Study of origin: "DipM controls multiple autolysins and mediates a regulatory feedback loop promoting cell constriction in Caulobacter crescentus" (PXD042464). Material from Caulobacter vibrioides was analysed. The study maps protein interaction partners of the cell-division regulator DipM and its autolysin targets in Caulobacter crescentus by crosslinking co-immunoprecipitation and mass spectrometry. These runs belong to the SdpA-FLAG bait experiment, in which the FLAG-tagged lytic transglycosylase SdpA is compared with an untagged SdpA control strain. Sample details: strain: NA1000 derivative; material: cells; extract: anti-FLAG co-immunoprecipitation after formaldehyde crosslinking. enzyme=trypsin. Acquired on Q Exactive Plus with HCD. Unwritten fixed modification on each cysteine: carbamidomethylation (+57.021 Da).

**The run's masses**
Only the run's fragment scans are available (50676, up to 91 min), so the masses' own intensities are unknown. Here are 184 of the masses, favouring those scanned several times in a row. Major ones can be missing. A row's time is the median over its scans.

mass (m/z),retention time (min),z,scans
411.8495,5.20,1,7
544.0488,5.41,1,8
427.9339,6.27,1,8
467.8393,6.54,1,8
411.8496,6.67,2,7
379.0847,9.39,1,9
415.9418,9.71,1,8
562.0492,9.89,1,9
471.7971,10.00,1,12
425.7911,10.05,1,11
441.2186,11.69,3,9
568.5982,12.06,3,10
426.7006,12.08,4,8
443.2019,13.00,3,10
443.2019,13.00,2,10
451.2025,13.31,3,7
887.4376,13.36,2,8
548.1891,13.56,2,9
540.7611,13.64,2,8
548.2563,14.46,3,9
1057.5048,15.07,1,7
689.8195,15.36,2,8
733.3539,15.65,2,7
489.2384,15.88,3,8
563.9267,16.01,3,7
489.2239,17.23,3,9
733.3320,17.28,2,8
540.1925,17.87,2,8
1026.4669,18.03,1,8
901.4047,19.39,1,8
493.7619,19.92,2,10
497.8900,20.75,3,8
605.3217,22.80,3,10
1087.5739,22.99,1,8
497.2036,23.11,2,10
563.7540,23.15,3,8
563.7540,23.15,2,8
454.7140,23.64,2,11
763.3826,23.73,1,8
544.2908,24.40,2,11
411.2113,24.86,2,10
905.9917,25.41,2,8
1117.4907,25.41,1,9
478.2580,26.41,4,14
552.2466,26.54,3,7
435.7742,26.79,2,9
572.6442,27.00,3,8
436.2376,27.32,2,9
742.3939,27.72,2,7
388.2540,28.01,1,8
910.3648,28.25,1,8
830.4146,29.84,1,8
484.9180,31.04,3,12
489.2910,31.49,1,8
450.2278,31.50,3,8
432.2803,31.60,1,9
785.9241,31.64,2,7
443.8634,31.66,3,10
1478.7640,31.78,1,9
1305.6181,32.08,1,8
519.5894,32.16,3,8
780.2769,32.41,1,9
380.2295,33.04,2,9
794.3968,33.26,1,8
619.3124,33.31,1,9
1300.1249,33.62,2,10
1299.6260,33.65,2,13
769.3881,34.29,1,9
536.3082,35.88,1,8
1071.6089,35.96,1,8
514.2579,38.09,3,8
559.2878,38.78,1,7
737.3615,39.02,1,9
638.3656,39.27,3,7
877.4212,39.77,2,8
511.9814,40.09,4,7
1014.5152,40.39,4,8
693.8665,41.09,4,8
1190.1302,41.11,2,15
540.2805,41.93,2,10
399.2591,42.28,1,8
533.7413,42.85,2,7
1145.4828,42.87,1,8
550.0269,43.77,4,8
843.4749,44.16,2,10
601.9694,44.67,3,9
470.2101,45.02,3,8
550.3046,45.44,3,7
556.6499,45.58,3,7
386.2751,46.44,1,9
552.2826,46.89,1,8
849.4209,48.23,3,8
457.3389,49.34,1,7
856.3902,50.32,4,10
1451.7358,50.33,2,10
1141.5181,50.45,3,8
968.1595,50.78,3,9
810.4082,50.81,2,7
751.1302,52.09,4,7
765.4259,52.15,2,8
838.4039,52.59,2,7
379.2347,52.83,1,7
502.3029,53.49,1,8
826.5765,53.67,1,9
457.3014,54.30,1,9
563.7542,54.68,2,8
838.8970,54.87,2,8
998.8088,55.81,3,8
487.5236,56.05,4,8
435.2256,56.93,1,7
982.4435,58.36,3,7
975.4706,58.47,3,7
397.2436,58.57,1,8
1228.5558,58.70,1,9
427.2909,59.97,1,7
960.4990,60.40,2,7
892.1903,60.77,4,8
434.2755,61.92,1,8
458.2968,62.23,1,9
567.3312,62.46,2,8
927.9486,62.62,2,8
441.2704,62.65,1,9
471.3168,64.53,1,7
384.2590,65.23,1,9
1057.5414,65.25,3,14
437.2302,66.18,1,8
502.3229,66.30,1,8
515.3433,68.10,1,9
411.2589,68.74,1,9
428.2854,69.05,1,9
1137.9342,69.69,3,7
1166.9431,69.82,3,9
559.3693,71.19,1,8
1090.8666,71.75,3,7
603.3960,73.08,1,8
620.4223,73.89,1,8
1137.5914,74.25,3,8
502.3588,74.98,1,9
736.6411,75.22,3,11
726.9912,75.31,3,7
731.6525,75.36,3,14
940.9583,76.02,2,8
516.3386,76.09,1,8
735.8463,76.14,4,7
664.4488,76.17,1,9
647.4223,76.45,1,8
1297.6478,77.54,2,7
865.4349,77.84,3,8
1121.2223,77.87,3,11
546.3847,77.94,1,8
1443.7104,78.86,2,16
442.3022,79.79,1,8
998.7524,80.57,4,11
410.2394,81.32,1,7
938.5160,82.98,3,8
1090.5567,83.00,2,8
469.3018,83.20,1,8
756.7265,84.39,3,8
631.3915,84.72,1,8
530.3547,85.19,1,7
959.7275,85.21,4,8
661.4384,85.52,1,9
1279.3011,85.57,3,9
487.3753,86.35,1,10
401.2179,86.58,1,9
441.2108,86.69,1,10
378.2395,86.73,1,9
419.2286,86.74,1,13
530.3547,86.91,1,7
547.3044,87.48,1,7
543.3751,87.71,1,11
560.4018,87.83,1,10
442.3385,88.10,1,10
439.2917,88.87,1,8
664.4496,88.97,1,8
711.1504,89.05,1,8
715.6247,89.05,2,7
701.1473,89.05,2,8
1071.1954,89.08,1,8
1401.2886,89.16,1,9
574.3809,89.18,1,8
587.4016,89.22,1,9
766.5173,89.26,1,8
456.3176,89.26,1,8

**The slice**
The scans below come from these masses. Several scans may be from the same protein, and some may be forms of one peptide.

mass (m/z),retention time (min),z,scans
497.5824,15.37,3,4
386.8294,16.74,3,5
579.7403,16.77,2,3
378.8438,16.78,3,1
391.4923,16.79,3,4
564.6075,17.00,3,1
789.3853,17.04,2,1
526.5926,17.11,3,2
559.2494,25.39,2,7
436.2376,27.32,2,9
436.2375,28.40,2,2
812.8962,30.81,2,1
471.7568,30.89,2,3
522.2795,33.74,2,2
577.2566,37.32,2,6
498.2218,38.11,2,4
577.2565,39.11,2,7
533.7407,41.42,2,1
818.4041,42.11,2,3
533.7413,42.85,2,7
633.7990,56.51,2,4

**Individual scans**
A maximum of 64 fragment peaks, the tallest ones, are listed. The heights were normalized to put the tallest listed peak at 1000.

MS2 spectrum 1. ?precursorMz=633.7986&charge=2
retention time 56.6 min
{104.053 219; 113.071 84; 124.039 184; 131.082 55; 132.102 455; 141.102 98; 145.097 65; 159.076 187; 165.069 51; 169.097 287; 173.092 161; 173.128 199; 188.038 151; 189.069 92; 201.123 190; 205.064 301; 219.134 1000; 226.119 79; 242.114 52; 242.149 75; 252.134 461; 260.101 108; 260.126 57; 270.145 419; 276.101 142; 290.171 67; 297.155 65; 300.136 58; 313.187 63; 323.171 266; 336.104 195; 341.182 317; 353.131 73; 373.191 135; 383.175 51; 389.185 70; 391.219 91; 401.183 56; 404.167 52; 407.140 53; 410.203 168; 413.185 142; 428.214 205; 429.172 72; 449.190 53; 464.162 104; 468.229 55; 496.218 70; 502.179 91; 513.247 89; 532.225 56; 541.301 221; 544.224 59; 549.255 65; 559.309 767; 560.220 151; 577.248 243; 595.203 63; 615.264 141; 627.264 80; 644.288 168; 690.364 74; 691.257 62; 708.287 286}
Sequence: GM(+15.99)MQLMPATASL
Match confidence: 0.80
Not ruled out: GMM(+15.99)QLMPATASL [0.20]
What each peak is (top candidate): 104.05 Imm-M, 131.08 internal-AS-28, 132.10 y1, 141.10 internal-PA-28, 145.10 internal-AT-28, 159.08 internal-AS, 169.10 internal-PA, 173.09 internal-AT, 201.12 y2-18, 205.06 b2, 219.13 y2, 242.11 internal-TAS-18, 242.15 internal-QL, 252.13 internal-PAT-18, 260.13 internal-TAS, 270.15 internal-PAT, 290.17 y3, 300.14 internal-MPA, 336.10 b3, 341.18 internal-PATA, 373.19 internal-MQL, 391.22 y4, 401.18 internal-MPAT, 407.14 internal-M(+15.99)MQ, 428.21 internal-PATAS, 464.16 b4, 513.25 b5-64, 541.30 y6-18, 549.26 a5, 559.31 y6, 560.22 b5-17, 577.25 b5, 644.29 b6-64, 691.26 b6-17, 708.29 b6

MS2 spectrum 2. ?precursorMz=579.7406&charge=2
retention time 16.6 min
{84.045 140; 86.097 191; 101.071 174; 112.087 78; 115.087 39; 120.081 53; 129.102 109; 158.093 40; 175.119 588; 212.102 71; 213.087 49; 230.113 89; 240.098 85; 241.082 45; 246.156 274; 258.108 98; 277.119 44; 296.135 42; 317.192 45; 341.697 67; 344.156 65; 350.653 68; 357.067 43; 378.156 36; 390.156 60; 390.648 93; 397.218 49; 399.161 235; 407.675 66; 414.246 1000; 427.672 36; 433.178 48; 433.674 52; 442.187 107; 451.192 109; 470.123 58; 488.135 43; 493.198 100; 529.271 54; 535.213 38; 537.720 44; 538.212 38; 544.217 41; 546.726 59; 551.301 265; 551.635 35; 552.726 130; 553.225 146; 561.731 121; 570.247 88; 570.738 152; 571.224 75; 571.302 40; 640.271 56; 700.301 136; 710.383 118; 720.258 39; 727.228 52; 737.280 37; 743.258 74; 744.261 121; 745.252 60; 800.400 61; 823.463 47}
Sequence: QESNFDPAAR, carrying an aluminium ion in place of three protons (+23.958 Da) at an undetermined site
Match confidence: 0.90
What each peak is: 84.05 Imm-E-18, 101.07 a1, 112.09 Imm-R-17, 120.08 Imm-F, 158.09 y1-17, 175.12 y1, 230.11 a2, 240.10 b2-18, 241.08 b2-17, 246.16 y2, 258.11 b2, 277.12 y5^2+, 317.19 y3, 350.65 y6^2+, 397.22 y4-17, 399.16 y7-17^2+, 407.68 y7^2+, 414.25 y4, 442.19 y8-18^2+, 451.19 y8^2+, 488.14 internal-SNFD(+23.96), 535.21 y5-18, 553.23 y5, 570.74 precursor-18^2+, 571.22 precursor-17^2+, 700.30 y6, 727.23 b6-18

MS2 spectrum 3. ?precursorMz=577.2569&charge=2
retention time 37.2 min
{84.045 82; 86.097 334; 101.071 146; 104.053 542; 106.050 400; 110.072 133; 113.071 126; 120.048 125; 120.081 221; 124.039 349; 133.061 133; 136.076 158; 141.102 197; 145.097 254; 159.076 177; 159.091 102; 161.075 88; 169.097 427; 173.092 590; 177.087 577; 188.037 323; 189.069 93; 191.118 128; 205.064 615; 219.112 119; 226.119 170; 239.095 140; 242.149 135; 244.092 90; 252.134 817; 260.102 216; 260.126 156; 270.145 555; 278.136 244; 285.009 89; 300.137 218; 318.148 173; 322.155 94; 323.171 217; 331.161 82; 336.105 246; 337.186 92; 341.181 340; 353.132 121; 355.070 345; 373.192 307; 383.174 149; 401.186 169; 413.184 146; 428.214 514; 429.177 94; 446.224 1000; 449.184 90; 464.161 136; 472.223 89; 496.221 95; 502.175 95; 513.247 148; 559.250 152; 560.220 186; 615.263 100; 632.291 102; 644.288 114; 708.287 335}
Sequence: GM(+15.99)MQLMPATAS
Match confidence: 0.75
Not ruled out: GMM(+15.99)QLMPATAS [0.20]
What each peak is (top candidate): 84.05 Imm-Q-17, 86.10 Imm-L/I, 101.07 Imm-Q, 104.05 Imm-M, 106.05 y1, 159.08 y2-18, 177.09 y2, 205.06 b2, 252.13 internal-PAT-18, 260.13 y3-18, 270.15 internal-PAT, 278.14 y3, 300.14 internal-MPA, 331.16 y4-18, 336.11 b3, 341.18 internal-PATA, 373.19 internal-MQL, 401.19 internal-MPAT, 428.21 y5-18, 446.22 y5, 464.16 b4, 513.25 b5-64, 559.25 y6-18, 560.22 b5-17, 644.29 b6-64, 708.29 b6

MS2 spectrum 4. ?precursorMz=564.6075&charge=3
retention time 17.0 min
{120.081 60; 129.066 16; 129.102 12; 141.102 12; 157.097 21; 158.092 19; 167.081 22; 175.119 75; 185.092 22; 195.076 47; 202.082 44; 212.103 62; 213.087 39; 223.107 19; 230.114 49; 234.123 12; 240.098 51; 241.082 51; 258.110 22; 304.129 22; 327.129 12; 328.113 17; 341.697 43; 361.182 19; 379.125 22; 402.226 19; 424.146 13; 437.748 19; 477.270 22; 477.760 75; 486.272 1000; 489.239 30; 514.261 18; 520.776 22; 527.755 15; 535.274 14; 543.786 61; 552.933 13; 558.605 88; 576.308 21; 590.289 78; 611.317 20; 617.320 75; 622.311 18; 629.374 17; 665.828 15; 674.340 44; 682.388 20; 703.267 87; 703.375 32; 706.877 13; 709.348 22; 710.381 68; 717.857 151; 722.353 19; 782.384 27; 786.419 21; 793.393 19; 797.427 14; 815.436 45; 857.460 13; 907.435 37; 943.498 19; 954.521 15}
Relative to scan 2, the neutral mass is about 533.33 Da heavier. Recurring here: that scan's b2 and y1. Moved by the same mass, divided by the ion's charge: scan 2's y5^2+ to 543.79 (y11^2+ here), y6^2+ to 617.32 (y12^2+ here), y7^2+ to 674.34 (y13^2+ here), y8^2+ to 717.86 (y14^2+ here).
Sequence: QESNFDPAARSSVGAR
Match confidence: 0.99
What each peak is: 120.08 Imm-F, 129.07 internal-GA, 129.10 internal-VG-28, 157.10 internal-VG, 158.09 y1-17, 175.12 y1, 185.09 internal-DP-28, 202.08 internal-SN, 213.09 internal-DP, 230.11 a2, 240.10 b2-18, 241.08 b2-17, 258.11 b2, 327.13 b3-18, 328.11 b3-17, 402.23 y8^2+, 437.75 y9^2+, 477.27 y10-18^2+, 477.76 y10-17^2+, 486.27 y10^2+, 535.27 y11-17^2+, 543.79 y11^2+, 558.61 precursor-18^3+, 576.31 y6, 617.32 y12^2+, 665.83 y13-17^2+, 674.34 y13^2+, 703.27 b6-18, 709.35 y14-17^2+, 717.86 y14^2+, 782.38 y15^2+, 786.42 y8-17, 857.46 y9-17, 954.52 y10-17

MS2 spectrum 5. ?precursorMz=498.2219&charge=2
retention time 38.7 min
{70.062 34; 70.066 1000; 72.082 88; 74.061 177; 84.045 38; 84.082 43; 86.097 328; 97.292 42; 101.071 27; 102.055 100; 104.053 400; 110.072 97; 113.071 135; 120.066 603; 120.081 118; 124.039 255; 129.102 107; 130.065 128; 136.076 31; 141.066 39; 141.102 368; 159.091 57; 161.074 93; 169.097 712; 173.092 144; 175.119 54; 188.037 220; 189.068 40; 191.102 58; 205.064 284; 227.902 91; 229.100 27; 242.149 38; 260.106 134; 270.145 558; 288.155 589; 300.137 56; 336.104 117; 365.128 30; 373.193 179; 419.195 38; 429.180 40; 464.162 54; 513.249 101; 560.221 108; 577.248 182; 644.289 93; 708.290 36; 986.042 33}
Sequence: GM(+15.99)MQLMPAT
Match confidence: 0.90
Not ruled out: GMM(+15.99)QLMPAT [0.05]
What each peak is (top candidate): 70.07 Imm-P, 74.06 Imm-T, 84.05 Imm-Q-17, 86.10 Imm-L/I, 101.07 Imm-Q, 102.06 y1-18, 104.05 Imm-M, 120.07 y1, 141.07 b2-64, 141.10 internal-PA-28, 169.10 internal-PA, 173.09 y2-18, 191.10 y2, 205.06 b2, 229.10 internal-MP, 242.15 internal-QL, 260.11 internal-MQ, 270.15 y3-18, 288.16 y3, 300.14 internal-MPA, 336.10 b3, 373.19 internal-MQL, 419.20 y4, 464.16 b4, 513.25 b5-64, 560.22 b5-17, 577.25 b5, 644.29 b6-64, 708.29 b6

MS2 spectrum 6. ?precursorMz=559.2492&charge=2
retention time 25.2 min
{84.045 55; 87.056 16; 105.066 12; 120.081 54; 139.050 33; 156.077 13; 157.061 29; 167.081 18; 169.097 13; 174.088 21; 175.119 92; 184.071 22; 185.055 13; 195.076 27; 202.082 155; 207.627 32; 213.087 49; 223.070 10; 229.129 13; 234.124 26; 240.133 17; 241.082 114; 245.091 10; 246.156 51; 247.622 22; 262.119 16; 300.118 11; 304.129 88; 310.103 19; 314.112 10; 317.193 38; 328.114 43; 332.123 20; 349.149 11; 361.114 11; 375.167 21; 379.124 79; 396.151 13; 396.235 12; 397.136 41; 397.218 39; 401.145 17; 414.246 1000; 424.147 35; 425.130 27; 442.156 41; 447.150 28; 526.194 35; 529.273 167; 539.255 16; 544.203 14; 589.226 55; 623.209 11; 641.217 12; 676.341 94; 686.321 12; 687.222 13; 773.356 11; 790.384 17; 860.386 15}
Compared with scan 2, this peptide measures about 40.98 Da lighter. Recurring here: scan 2's y1, y2, y3 and y4.
Sequence: (-17.03)-QESNFDPAAR
Match confidence: 0.99
What each peak is: 84.05 a1, 87.06 Imm-N, 120.08 Imm-F, 169.10 internal-PA, 174.09 internal-SN-28, 175.12 y1, 184.07 internal-SN-18, 202.08 internal-SN, 213.09 a2, 223.07 b2-18, 229.13 y2-17, 234.12 internal-NF-28, 240.13 internal-PAA, 241.08 b2, 246.16 y2, 262.12 internal-NF, 300.12 a3, 310.10 b3-18, 317.19 y3, 328.11 b3, 349.15 internal-SNF, 396.24 y4-18, 397.22 y4-17, 414.25 y4, 424.15 b4-18, 425.13 b4-17, 442.16 b4, 529.27 y5, 589.23 b5, 676.34 y6, 687.22 b6-17, 773.36 y7-17, 790.38 y7, 860.39 y8-17

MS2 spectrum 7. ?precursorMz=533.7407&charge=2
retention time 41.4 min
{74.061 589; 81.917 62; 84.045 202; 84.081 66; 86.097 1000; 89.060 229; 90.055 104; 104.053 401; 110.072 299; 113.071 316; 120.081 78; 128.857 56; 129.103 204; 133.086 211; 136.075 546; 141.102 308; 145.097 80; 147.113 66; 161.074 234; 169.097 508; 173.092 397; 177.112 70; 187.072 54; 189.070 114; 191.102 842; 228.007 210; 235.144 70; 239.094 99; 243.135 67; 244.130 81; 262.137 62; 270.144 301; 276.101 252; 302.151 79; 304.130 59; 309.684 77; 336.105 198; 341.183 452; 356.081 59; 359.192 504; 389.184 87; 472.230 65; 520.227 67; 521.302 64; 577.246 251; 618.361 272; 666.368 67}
Compared with scan 5, this peptide measures about 71.04 Da heavier. The peaks in common include scan 5's b3 and b5. Shifted by that mass: scan 5's y1 to 191.10 (y2 here), y2 to 262.14 (y3 here), y3 to 359.19 (y4 here).
Sequence: GMM(+15.99)QLMPATA
Match confidence: 0.85
Not ruled out: GM(+15.99)MQLMPATA [0.10]
What each peak is (top candidate): 74.06 Imm-T, 84.05 Imm-Q-17, 86.10 Imm-L/I, 90.06 y1, 104.05 Imm-M, 141.10 internal-PA-28, 161.07 a2, 169.10 internal-PA, 173.09 y2-18, 189.07 b2, 191.10 y2, 244.13 y3-18, 262.14 y3, 270.14 internal-PAT, 276.10 internal-M(+15.99)Q, 336.11 b3, 341.18 y4-18, 359.19 y4, 389.18 internal-M(+15.99)QL, 472.23 y5-18, 520.23 internal-MM(+15.99)QL, 577.25 b5

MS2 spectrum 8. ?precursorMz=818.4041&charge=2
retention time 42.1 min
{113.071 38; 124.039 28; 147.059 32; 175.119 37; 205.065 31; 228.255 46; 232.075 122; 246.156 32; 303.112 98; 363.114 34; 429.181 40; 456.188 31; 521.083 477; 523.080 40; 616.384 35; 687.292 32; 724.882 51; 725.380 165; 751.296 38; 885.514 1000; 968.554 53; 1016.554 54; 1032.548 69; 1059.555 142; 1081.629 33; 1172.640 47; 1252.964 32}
Sequence: (+43.01)-GMMQLM(+15.99)PATASLVAR
Match confidence: 0.80
What each peak is: 175.12 y1, 232.08 b2, 246.16 y2, 363.11 b3, 616.38 y6, 687.29 b6-64, 751.30 b6, 885.51 y9, 968.55 y10-64, 1032.55 y10, 1081.63 y11-64

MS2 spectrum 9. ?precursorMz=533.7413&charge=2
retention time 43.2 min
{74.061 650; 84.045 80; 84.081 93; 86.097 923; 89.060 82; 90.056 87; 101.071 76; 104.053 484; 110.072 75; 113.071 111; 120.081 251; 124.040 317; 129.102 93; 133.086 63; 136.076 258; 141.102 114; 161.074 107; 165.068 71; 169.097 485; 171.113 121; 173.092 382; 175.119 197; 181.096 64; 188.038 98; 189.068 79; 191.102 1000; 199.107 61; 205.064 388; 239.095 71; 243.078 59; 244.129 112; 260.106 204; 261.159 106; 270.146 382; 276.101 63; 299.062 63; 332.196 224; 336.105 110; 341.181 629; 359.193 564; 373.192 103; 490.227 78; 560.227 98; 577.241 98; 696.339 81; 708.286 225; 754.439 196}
The same precursor as scan 7, but 2 min later. A modification may sit on another residue here, which would move the fragments between the two sites. Shared peaks include scan 7's b3, b5, y1, y2 and y4.
Sequence: GM(+15.99)MQLMPATA
Match confidence: 0.85
Not ruled out: GMM(+15.99)QLMPATA [0.10]
What each peak is (top candidate): 74.06 Imm-T, 84.05 Imm-Q-17, 86.10 Imm-L/I, 90.06 y1, 101.07 Imm-Q, 104.05 Imm-M, 141.10 internal-PA-28, 169.10 internal-PA, 173.09 y2-18, 191.10 y2, 205.06 b2, 244.13 y3-18, 260.11 internal-MQ, 270.15 internal-PAT, 336.11 b3, 341.18 y4-18, 359.19 y4, 373.19 internal-MQL, 490.23 y5, 560.23 b5-17, 577.24 b5, 708.29 b6

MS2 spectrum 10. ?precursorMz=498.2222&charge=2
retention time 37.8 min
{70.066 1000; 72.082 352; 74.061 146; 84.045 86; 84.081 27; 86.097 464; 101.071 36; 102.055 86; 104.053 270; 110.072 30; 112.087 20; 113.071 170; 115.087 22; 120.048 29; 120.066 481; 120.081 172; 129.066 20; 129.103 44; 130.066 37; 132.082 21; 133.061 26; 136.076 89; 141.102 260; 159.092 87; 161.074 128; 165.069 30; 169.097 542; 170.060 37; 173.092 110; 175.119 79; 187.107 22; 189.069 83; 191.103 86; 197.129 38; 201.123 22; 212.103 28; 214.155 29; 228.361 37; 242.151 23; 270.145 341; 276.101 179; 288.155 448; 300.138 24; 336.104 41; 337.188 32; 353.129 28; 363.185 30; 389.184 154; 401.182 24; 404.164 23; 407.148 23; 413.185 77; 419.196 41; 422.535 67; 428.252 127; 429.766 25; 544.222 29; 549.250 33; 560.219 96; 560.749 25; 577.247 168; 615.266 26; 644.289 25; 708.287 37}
Same precursor as scan 5. A modification may sit on another residue here, which would move the fragments between the two sites. Shared peaks include scan 5's b3, b5, b6, y1, y2, y3 and y4.
Sequence: GMM(+15.99)QLMPAT
Match confidence: 0.95
What each peak is: 70.07 Imm-P, 74.06 Imm-T, 84.05 Imm-Q-17, 86.10 Imm-L/I, 101.07 Imm-Q, 102.06 y1-18, 104.05 Imm-M, 120.07 y1, 141.10 internal-PA-28, 161.07 a2, 169.10 internal-PA, 173.09 y2-18, 189.07 b2, 191.10 y2, 214.16 internal-QL-28, 242.15 internal-QL, 270.15 y3-18, 276.10 internal-M(+15.99)Q, 288.16 y3, 300.14 internal-MPA, 336.10 b3, 389.18 internal-M(+15.99)QL, 401.18 y4-18, 419.20 y4, 549.25 a5, 560.22 b5-17, 577.25 b5, 644.29 b6-64, 708.29 b6

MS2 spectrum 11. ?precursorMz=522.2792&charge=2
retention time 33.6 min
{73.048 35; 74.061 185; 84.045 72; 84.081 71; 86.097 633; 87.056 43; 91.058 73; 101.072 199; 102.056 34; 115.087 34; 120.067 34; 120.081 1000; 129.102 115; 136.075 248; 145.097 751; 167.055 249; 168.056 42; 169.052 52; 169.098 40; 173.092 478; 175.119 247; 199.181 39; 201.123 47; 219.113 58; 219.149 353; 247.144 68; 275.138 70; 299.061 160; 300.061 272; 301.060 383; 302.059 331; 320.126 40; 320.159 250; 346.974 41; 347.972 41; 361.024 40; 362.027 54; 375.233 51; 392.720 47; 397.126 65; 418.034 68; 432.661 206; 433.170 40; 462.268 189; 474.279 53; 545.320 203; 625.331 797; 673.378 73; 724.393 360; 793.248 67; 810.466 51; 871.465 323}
Sequence: TAFVYSISR
Match confidence: 0.99
What each peak is: 74.06 a1, 86.10 Imm-L/I, 120.08 Imm-F, 136.08 Imm-Y, 145.10 a2, 173.09 b2, 175.12 y1, 201.12 internal-SI, 219.11 internal-AF, 219.15 internal-FV-28, 247.14 internal-FV, 320.16 b3, 375.23 y3, 462.27 y4, 625.33 y5, 724.39 y6, 871.47 y7

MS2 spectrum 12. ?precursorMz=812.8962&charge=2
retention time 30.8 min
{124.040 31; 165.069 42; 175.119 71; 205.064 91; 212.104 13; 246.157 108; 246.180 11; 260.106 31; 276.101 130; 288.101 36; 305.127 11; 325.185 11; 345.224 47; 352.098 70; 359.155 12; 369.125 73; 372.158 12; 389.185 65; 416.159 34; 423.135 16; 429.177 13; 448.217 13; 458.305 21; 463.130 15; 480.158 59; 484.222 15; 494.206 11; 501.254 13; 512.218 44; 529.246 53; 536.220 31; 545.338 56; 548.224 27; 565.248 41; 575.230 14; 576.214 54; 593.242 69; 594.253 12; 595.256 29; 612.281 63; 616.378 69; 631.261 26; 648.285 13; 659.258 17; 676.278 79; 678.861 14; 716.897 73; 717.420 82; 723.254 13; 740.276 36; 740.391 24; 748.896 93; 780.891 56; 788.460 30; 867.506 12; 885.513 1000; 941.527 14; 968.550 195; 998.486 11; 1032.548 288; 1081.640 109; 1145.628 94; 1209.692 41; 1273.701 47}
Sequence: GMM(+31.99)QLM(+15.99)PATASLVAR
Match confidence: 0.60
Not ruled out: GM(+31.99)MQLM(+15.99)PATASLVAR [0.30]
What each peak is (top candidate): 175.12 y1, 246.16 y2, 345.22 y3, 352.10 b3, 389.19 internal-QLM(+15.99), 423.14 internal-MM(+31.99)Q, 458.31 y4, 463.13 b4-17, 480.16 b4, 536.22 internal-MM(+31.99)QL, 545.34 y5, 565.25 a5, 575.23 b5-18, 576.21 b5-17, 593.24 b5, 616.38 y6, 676.28 b6-64, 717.42 y7, 723.25 b6-17, 740.28 b6, 780.89 precursor-64^2+, 788.46 y8, 867.51 y9-18, 885.51 y9, 968.55 y10-64, 1032.55 y10, 1081.64 y11-64, 1145.63 y11, 1209.69 y12-64, 1273.70 y12

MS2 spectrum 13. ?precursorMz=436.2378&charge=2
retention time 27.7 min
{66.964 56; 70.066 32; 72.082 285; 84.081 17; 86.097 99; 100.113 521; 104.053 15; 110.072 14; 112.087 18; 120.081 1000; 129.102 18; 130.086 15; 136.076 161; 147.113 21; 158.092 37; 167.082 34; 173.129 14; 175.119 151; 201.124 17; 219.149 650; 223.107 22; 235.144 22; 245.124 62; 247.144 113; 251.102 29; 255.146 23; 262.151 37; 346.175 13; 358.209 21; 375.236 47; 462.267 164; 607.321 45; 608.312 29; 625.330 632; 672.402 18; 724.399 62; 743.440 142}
Compared with scan 11, the neutral mass is about 172.08 Da lighter. The peaks in common include that scan's y1, y3, y4, y5 and y6.
Sequence: FVYSISR
Match confidence: 0.99
What each peak is: 72.08 Imm-V, 86.10 Imm-L/I, 112.09 Imm-R-17, 120.08 Imm-F, 136.08 Imm-Y, 158.09 y1-17, 173.13 internal-SI-28, 175.12 y1, 201.12 internal-SI, 219.15 a2, 223.11 internal-YS-28, 245.12 y2-17, 247.14 b2, 251.10 internal-YS, 262.15 y2, 358.21 y3-17, 375.24 y3, 462.27 y4, 607.32 y5-18, 625.33 y5, 724.40 y6

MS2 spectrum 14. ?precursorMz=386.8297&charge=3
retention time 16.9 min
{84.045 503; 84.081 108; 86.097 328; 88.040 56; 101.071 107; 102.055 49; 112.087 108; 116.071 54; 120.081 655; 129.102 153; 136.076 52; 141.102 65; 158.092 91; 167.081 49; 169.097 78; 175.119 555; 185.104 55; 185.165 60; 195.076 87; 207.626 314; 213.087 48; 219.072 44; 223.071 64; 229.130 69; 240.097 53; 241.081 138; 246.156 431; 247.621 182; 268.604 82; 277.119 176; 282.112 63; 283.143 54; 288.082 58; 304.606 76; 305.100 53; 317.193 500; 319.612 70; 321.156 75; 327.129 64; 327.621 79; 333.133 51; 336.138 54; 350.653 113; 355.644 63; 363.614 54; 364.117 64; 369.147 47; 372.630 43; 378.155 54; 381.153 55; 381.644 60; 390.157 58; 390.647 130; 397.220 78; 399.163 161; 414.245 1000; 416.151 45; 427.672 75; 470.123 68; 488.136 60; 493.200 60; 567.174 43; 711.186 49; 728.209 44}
The same neutral mass as scan 2, at another charge and at about the same time. The peaks in common include that scan's y1, y2, y3, y4, y5^2+ and y6^2+.
Sequence: QESNFDPAAR plus an aluminium ion in place of three protons (+23.958 Da), site not determined
Match confidence: 0.90
What each peak is: 84.05 Imm-E-18, 101.07 a1, 102.06 Imm-E, 112.09 Imm-R-17, 120.08 Imm-F, 141.10 internal-PA-28, 158.09 y1-17, 169.10 internal-PA, 175.12 y1, 207.63 y4^2+, 229.13 y2-17, 240.10 b2-18, 241.08 b2-17, 246.16 y2, 268.60 y5-17^2+, 277.12 y5^2+, 317.19 y3, 327.13 b3-18, 350.65 y6^2+, 381.15 precursor-17^3+, 397.22 y4-17, 399.16 y7-17^2+, 414.25 y4, 488.14 internal-SNFD(+23.96), 728.21 b6-17

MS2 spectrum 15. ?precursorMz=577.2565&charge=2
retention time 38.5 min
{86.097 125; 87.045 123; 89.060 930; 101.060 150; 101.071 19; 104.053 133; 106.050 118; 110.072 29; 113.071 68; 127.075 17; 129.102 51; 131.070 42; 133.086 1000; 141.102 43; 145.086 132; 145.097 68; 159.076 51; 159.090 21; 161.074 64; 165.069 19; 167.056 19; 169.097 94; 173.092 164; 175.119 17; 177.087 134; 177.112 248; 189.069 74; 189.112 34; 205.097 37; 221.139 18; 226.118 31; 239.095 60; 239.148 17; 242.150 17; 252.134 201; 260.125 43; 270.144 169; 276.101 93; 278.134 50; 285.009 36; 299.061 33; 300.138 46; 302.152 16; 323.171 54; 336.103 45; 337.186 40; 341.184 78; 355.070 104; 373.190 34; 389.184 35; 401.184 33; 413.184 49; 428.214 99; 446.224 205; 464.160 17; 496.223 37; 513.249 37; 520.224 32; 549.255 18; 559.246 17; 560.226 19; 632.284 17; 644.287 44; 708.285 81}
Relative to scan 9, this peptide measures about 87.03 Da heavier. Recurring here: scan 9's b3 and b6. Shifted by that mass: scan 9's y1 to 177.09 (y2 here), y2 to 278.13 (y3 here), y4 to 446.22 (y5 here).
Sequence: GMM(+15.99)QLMPATAS
Match confidence: 0.90
Not ruled out: GM(+15.99)MQLMPATAS [0.05]
What each peak is (top candidate): 86.10 Imm-L/I, 101.07 Imm-Q, 104.05 Imm-M, 106.05 y1, 159.08 y2-18, 161.07 a2, 177.09 y2, 189.07 b2, 252.13 internal-PAT-18, 260.13 y3-18, 270.14 internal-PAT, 278.13 y3, 300.14 internal-MPA, 336.10 b3, 341.18 internal-PATA, 373.19 internal-QLM, 389.18 internal-M(+15.99)QL, 401.18 internal-MPAT, 428.21 y5-18, 446.22 y5, 464.16 b4, 513.25 b5-64, 520.22 internal-MM(+15.99)QL, 560.23 b5-17, 644.29 b6-64, 708.29 b6

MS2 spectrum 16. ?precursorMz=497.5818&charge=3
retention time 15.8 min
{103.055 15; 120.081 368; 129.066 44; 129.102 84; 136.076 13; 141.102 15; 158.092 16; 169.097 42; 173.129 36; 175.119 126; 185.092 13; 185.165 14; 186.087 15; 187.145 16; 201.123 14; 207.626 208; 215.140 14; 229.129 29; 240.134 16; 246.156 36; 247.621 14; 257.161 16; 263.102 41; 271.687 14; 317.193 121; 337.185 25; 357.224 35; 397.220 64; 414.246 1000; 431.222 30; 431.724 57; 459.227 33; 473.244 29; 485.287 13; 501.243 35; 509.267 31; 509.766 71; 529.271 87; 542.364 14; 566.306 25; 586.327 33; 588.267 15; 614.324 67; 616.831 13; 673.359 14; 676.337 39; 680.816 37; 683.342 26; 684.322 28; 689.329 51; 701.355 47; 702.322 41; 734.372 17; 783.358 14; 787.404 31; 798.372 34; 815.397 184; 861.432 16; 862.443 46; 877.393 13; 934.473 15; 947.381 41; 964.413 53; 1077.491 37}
Compared with scan 14, the neutral mass is about 332.26 Da heavier. The peaks in common include that scan's y1, y2, y3, y4 and y4^2+.
Sequence: ISRQESNFDPAAR
Match confidence: 0.99
What each peak is: 120.08 Imm-F, 141.10 internal-PA-28, 158.09 y1-17, 169.10 internal-PA, 173.13 a2, 175.12 y1, 201.12 b2, 207.63 y4^2+, 229.13 y2-17, 240.13 internal-PAA, 246.16 y2, 263.10 internal-FD, 317.19 y3, 357.22 b3, 397.22 y4-17, 414.25 y4, 485.29 b4, 501.24 internal-SRQE, 529.27 y5, 586.33 a5, 614.32 b5, 673.36 a6, 676.34 y6, 680.82 y12-17^2+, 683.34 b6-18, 684.32 b6-17, 689.33 y12^2+, 701.36 b6, 787.40 a7, 798.37 b7-17, 815.40 b7, 1077.49 b9

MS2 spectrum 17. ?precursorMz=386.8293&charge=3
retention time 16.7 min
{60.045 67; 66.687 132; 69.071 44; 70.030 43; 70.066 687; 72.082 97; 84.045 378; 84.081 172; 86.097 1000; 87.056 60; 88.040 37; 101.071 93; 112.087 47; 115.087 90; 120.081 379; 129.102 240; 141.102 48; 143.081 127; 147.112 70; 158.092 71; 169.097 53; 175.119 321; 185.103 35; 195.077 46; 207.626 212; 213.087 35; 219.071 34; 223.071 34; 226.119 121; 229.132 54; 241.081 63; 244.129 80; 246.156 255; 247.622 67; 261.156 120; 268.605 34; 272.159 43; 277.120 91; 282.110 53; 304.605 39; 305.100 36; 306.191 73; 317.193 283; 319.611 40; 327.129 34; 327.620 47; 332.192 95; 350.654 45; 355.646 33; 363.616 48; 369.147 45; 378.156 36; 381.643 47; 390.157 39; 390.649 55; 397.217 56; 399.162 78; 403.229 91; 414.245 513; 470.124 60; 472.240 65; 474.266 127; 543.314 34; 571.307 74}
The same neutral mass as scan 2, in a different charge state and at about the same time. Shared peaks include that scan's y1, y2, y3, y4, y5^2+ and y6^2+.
Sequence: QESNFDPAAR + an aluminium ion in place of three protons (+23.958 Da) (site open)
Match confidence: 0.90
What each peak is: 60.05 Imm-S, 70.07 Imm-P, 84.05 Imm-E-18, 87.06 Imm-N, 101.07 a1, 112.09 Imm-R-17, 115.09 internal-AA-28, 120.08 Imm-F, 141.10 internal-PA-28, 143.08 internal-AA, 158.09 y1-17, 169.10 internal-PA, 175.12 y1, 207.63 y4^2+, 229.13 y2-17, 241.08 b2-17, 246.16 y2, 268.61 y5-17^2+, 277.12 y5^2+, 317.19 y3, 327.13 b3-18, 350.65 y6^2+, 397.22 y4-17, 399.16 y7-17^2+, 414.25 y4

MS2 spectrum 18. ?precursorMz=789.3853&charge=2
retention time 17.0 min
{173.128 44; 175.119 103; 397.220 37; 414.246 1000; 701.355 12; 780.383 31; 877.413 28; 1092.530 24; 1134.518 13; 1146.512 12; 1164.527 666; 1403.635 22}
Against scan 16, the neutral mass is about 87.03 Da heavier. Recurring here: that scan's y1 and y4. Shifted by that mass: scan 16's b5 to 701.36 (b6 here), b9 to 1164.53 (b10 here).
Sequence: SISRQESNFDPAAR
Match confidence: 0.90
What each peak is: 173.13 a2, 175.12 y1, 397.22 y4-17, 414.25 y4, 701.36 b6, 780.38 precursor-18^2+, 877.41 y8, 1134.52 y10, 1146.51 b10-18, 1164.53 b10

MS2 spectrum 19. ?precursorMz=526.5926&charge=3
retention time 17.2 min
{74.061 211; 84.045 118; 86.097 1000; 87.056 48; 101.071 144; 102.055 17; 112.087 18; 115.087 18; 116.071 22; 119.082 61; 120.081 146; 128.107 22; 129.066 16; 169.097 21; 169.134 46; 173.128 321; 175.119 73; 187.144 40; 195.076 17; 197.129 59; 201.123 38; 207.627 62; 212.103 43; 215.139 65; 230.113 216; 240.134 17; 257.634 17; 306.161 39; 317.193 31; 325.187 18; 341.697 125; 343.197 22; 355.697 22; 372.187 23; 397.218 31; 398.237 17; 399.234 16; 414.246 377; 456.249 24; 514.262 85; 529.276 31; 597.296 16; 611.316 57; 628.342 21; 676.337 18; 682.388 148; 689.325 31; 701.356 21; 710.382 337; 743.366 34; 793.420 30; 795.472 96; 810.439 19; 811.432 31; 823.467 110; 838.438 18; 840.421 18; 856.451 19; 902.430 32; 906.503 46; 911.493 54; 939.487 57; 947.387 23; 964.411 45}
Same neutral mass as scan 18, in a different charge state and at about the same time. The peaks in common include that scan's b6, y1 and y4.
Sequence: SISRQESNFDPAAR
Match confidence: 0.99
What each peak is: 84.05 Imm-E-18, 86.10 Imm-L/I, 87.06 Imm-N, 101.07 Imm-Q, 102.06 Imm-E, 112.09 Imm-R-17, 120.08 Imm-F, 169.10 internal-PA, 173.13 a2, 175.12 y1, 201.12 b2, 207.63 y4^2+, 240.13 internal-PAA, 317.19 y3, 397.22 y4-17, 414.25 y4, 529.28 y5, 676.34 y6, 689.33 y12^2+, 701.36 b6, 902.43 b8

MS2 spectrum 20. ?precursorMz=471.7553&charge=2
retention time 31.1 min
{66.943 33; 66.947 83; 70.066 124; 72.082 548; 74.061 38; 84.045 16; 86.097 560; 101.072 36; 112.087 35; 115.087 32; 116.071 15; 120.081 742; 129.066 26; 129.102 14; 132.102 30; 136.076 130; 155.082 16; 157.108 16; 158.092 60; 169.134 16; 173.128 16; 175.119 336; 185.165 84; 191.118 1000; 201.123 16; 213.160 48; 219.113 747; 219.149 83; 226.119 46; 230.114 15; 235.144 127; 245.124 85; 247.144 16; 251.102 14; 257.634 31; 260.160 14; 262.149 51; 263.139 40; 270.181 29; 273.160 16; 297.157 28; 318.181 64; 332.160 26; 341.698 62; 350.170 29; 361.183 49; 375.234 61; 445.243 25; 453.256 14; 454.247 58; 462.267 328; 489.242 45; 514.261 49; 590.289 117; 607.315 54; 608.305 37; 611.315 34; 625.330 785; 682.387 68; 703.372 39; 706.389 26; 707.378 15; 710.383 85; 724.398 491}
Relative to scan 13, the neutral mass is about 71.03 Da heavier. Recurring here: scan 13's y1, y2, y3, y4, y5 and y6. Moved by the same mass: that scan's b2 to 318.18 (b3 here).
Sequence: AFVYSISR
Match confidence: 0.99
What each peak is: 72.08 Imm-V, 86.10 Imm-L/I, 112.09 Imm-R-17, 120.08 Imm-F, 136.08 Imm-Y, 157.11 y1-18, 158.09 y1-17, 173.13 internal-SI-28, 175.12 y1, 191.12 a2, 201.12 internal-SI, 219.11 b2, 219.15 internal-FV-28, 235.14 internal-VY-28, 245.12 y2-17, 247.14 internal-FV, 251.10 internal-YS, 262.15 y2, 263.14 internal-VY, 318.18 b3, 332.16 internal-VYS-18, 350.17 internal-VYS, 375.23 y3, 445.24 y4-17, 462.27 y4, 607.32 y5-18, 608.31 y5-17, 625.33 y5, 706.39 y6-18, 707.38 y6-17, 724.40 y6

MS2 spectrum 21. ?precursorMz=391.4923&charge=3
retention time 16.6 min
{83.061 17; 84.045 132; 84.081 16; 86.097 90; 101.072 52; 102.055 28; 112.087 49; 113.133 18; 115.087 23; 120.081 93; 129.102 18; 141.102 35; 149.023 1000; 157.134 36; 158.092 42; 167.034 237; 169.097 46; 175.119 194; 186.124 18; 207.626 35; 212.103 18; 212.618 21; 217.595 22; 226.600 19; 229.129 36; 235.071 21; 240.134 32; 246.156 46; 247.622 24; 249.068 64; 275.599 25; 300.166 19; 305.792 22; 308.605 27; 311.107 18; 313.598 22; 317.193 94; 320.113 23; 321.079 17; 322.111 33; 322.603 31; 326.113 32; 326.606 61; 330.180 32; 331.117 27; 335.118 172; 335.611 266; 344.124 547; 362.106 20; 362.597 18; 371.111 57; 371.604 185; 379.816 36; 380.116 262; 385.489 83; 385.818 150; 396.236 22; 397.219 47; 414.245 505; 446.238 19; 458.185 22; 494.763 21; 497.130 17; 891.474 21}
Against scan 14, this peptide measures about 13.99 Da heavier. Shared peaks include scan 14's y1, y2, y3, y4 and y4^2+.
Sequence: QESNFDPAAR + a calcium ion in place of two protons (+37.947 Da) (site open)
Match confidence: 0.90
What each peak is: 84.05 Imm-E-18, 101.07 a1, 102.06 Imm-E, 112.09 Imm-R-17, 120.08 Imm-F, 158.09 y1-17, 175.12 y1, 207.63 y4^2+, 229.13 y2-17, 240.13 internal-PAA, 246.16 y2, 275.60 y5-17^2+, 300.17 y3-17, 305.79 y8^3+, 317.19 y3, 385.49 precursor-18^3+, 385.82 precursor-17^3+, 396.24 y4-18, 397.22 y4-17, 414.25 y4, 458.19 y8^2+

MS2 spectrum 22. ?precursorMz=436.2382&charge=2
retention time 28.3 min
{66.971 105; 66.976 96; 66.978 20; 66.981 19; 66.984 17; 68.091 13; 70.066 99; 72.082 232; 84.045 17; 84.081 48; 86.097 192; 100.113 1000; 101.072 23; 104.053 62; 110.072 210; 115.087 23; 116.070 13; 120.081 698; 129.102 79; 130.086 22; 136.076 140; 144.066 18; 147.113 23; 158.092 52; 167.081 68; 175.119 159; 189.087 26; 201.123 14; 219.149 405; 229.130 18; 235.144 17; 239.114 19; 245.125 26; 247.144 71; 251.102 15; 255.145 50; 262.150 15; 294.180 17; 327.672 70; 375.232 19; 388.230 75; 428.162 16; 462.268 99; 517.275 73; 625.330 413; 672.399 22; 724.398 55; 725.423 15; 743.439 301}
Same precursor as scan 13. The peaks in common include that scan's b2, y1, y2, y3, y4, y5 and y6.
Sequence: FVYSISR
Match confidence: 0.99
What each peak is: 72.08 Imm-V, 86.10 Imm-L/I, 120.08 Imm-F, 136.08 Imm-Y, 158.09 y1-17, 175.12 y1, 201.12 internal-SI, 219.15 a2, 229.13 b2-18, 245.13 y2-17, 247.14 b2, 251.10 internal-YS, 262.15 y2, 375.23 y3, 462.27 y4, 625.33 y5, 724.40 y6

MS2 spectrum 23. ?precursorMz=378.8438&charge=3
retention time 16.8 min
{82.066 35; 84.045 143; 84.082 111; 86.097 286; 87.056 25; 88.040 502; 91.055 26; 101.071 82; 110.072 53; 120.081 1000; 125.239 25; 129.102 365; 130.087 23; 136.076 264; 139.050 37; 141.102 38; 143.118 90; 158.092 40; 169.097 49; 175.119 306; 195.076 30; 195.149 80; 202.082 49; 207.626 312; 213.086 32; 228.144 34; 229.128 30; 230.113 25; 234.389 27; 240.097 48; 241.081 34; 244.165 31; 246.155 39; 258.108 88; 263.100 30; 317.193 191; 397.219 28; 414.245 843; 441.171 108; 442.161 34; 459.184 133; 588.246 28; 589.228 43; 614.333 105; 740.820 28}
Relative to scan 6, this peptide measures about 17.03 Da heavier. The peaks in common include that scan's y1, y2, y3 and y4. Shifted by that mass: that scan's b2 to 258.11, b4 to 459.18.
Sequence: QESNFDPAAR
Match confidence: 0.99
What each peak is: 84.05 Imm-E-18, 87.06 Imm-N, 88.04 Imm-D, 101.07 a1, 120.08 Imm-F, 141.10 internal-PA-28, 158.09 y1-17, 169.10 internal-PA, 175.12 y1, 202.08 internal-SN, 207.63 y4^2+, 213.09 internal-DP, 228.14 y2-18, 229.13 y2-17, 230.11 a2, 240.10 b2-18, 241.08 b2-17, 246.16 y2, 258.11 b2, 263.10 internal-FD, 317.19 y3, 397.22 y4-17, 414.25 y4, 441.17 b4-18, 442.16 b4-17, 459.18 b4, 588.25 b5-18, 589.23 b5-17

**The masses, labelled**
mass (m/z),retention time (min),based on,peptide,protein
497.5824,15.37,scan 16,ISRQESNFDPAAR,sdpA
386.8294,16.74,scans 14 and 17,"QESNFDPAAR plus an aluminium ion in place of three protons (+23.958 Da), site not determined",sdpA
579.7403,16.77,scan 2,"QESNFDPAAR and an aluminium ion in place of three protons (+23.958 Da), position not fixed by the fragments",sdpA
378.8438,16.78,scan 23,QESNFDPAAR,sdpA
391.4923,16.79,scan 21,QESNFDPAAR + a calcium ion in place of two protons (+37.947 Da) (site open),sdpA
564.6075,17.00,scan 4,QESNFDPAARSSVGAR,sdpA
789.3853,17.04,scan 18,SISRQESNFDPAAR,sdpA
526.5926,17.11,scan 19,SISRQESNFDPAAR,sdpA
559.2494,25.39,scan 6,(-17.03)-QESNFDPAAR,sdpA
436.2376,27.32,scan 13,FVYSISR,sdpA
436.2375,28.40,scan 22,FVYSISR,sdpA
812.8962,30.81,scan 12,GMM(+31.99)QLM(+15.99)PATASLVAR (site uncertain),sdpA
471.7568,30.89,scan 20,AFVYSISR,sdpA
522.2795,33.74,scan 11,TAFVYSISR,sdpA
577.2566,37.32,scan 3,GM(+15.99)MQLMPATAS (site uncertain),sdpA
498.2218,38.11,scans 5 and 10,GMM(+15.99)QLMPAT,sdpA
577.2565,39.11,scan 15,GMM(+15.99)QLMPATAS (site uncertain),sdpA
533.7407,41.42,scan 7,GMM(+15.99)QLMPATA (site uncertain),sdpA
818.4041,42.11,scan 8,(+43.01)-GMMQLM(+15.99)PATASLVAR (uncertain),"sdpA, if the peptide is right"
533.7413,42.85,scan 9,GM(+15.99)MQLMPATA (site uncertain),sdpA
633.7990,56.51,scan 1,GM(+15.99)MQLMPATASL (site uncertain),sdpA

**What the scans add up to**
- Scans 1, 2, 3, 4, 5, 6, 7, 9, 10, 11, 12, 13, 14, 15, 16, 17, 18, 19, 20, 21, 22 and 23: 12 peptides of Soluble lytic murein transglycosylase SdpA (sdpA, A0A0H3C7P1). These scans cover residues 529-568 of its 699 residues. Scan 8 may belong here too.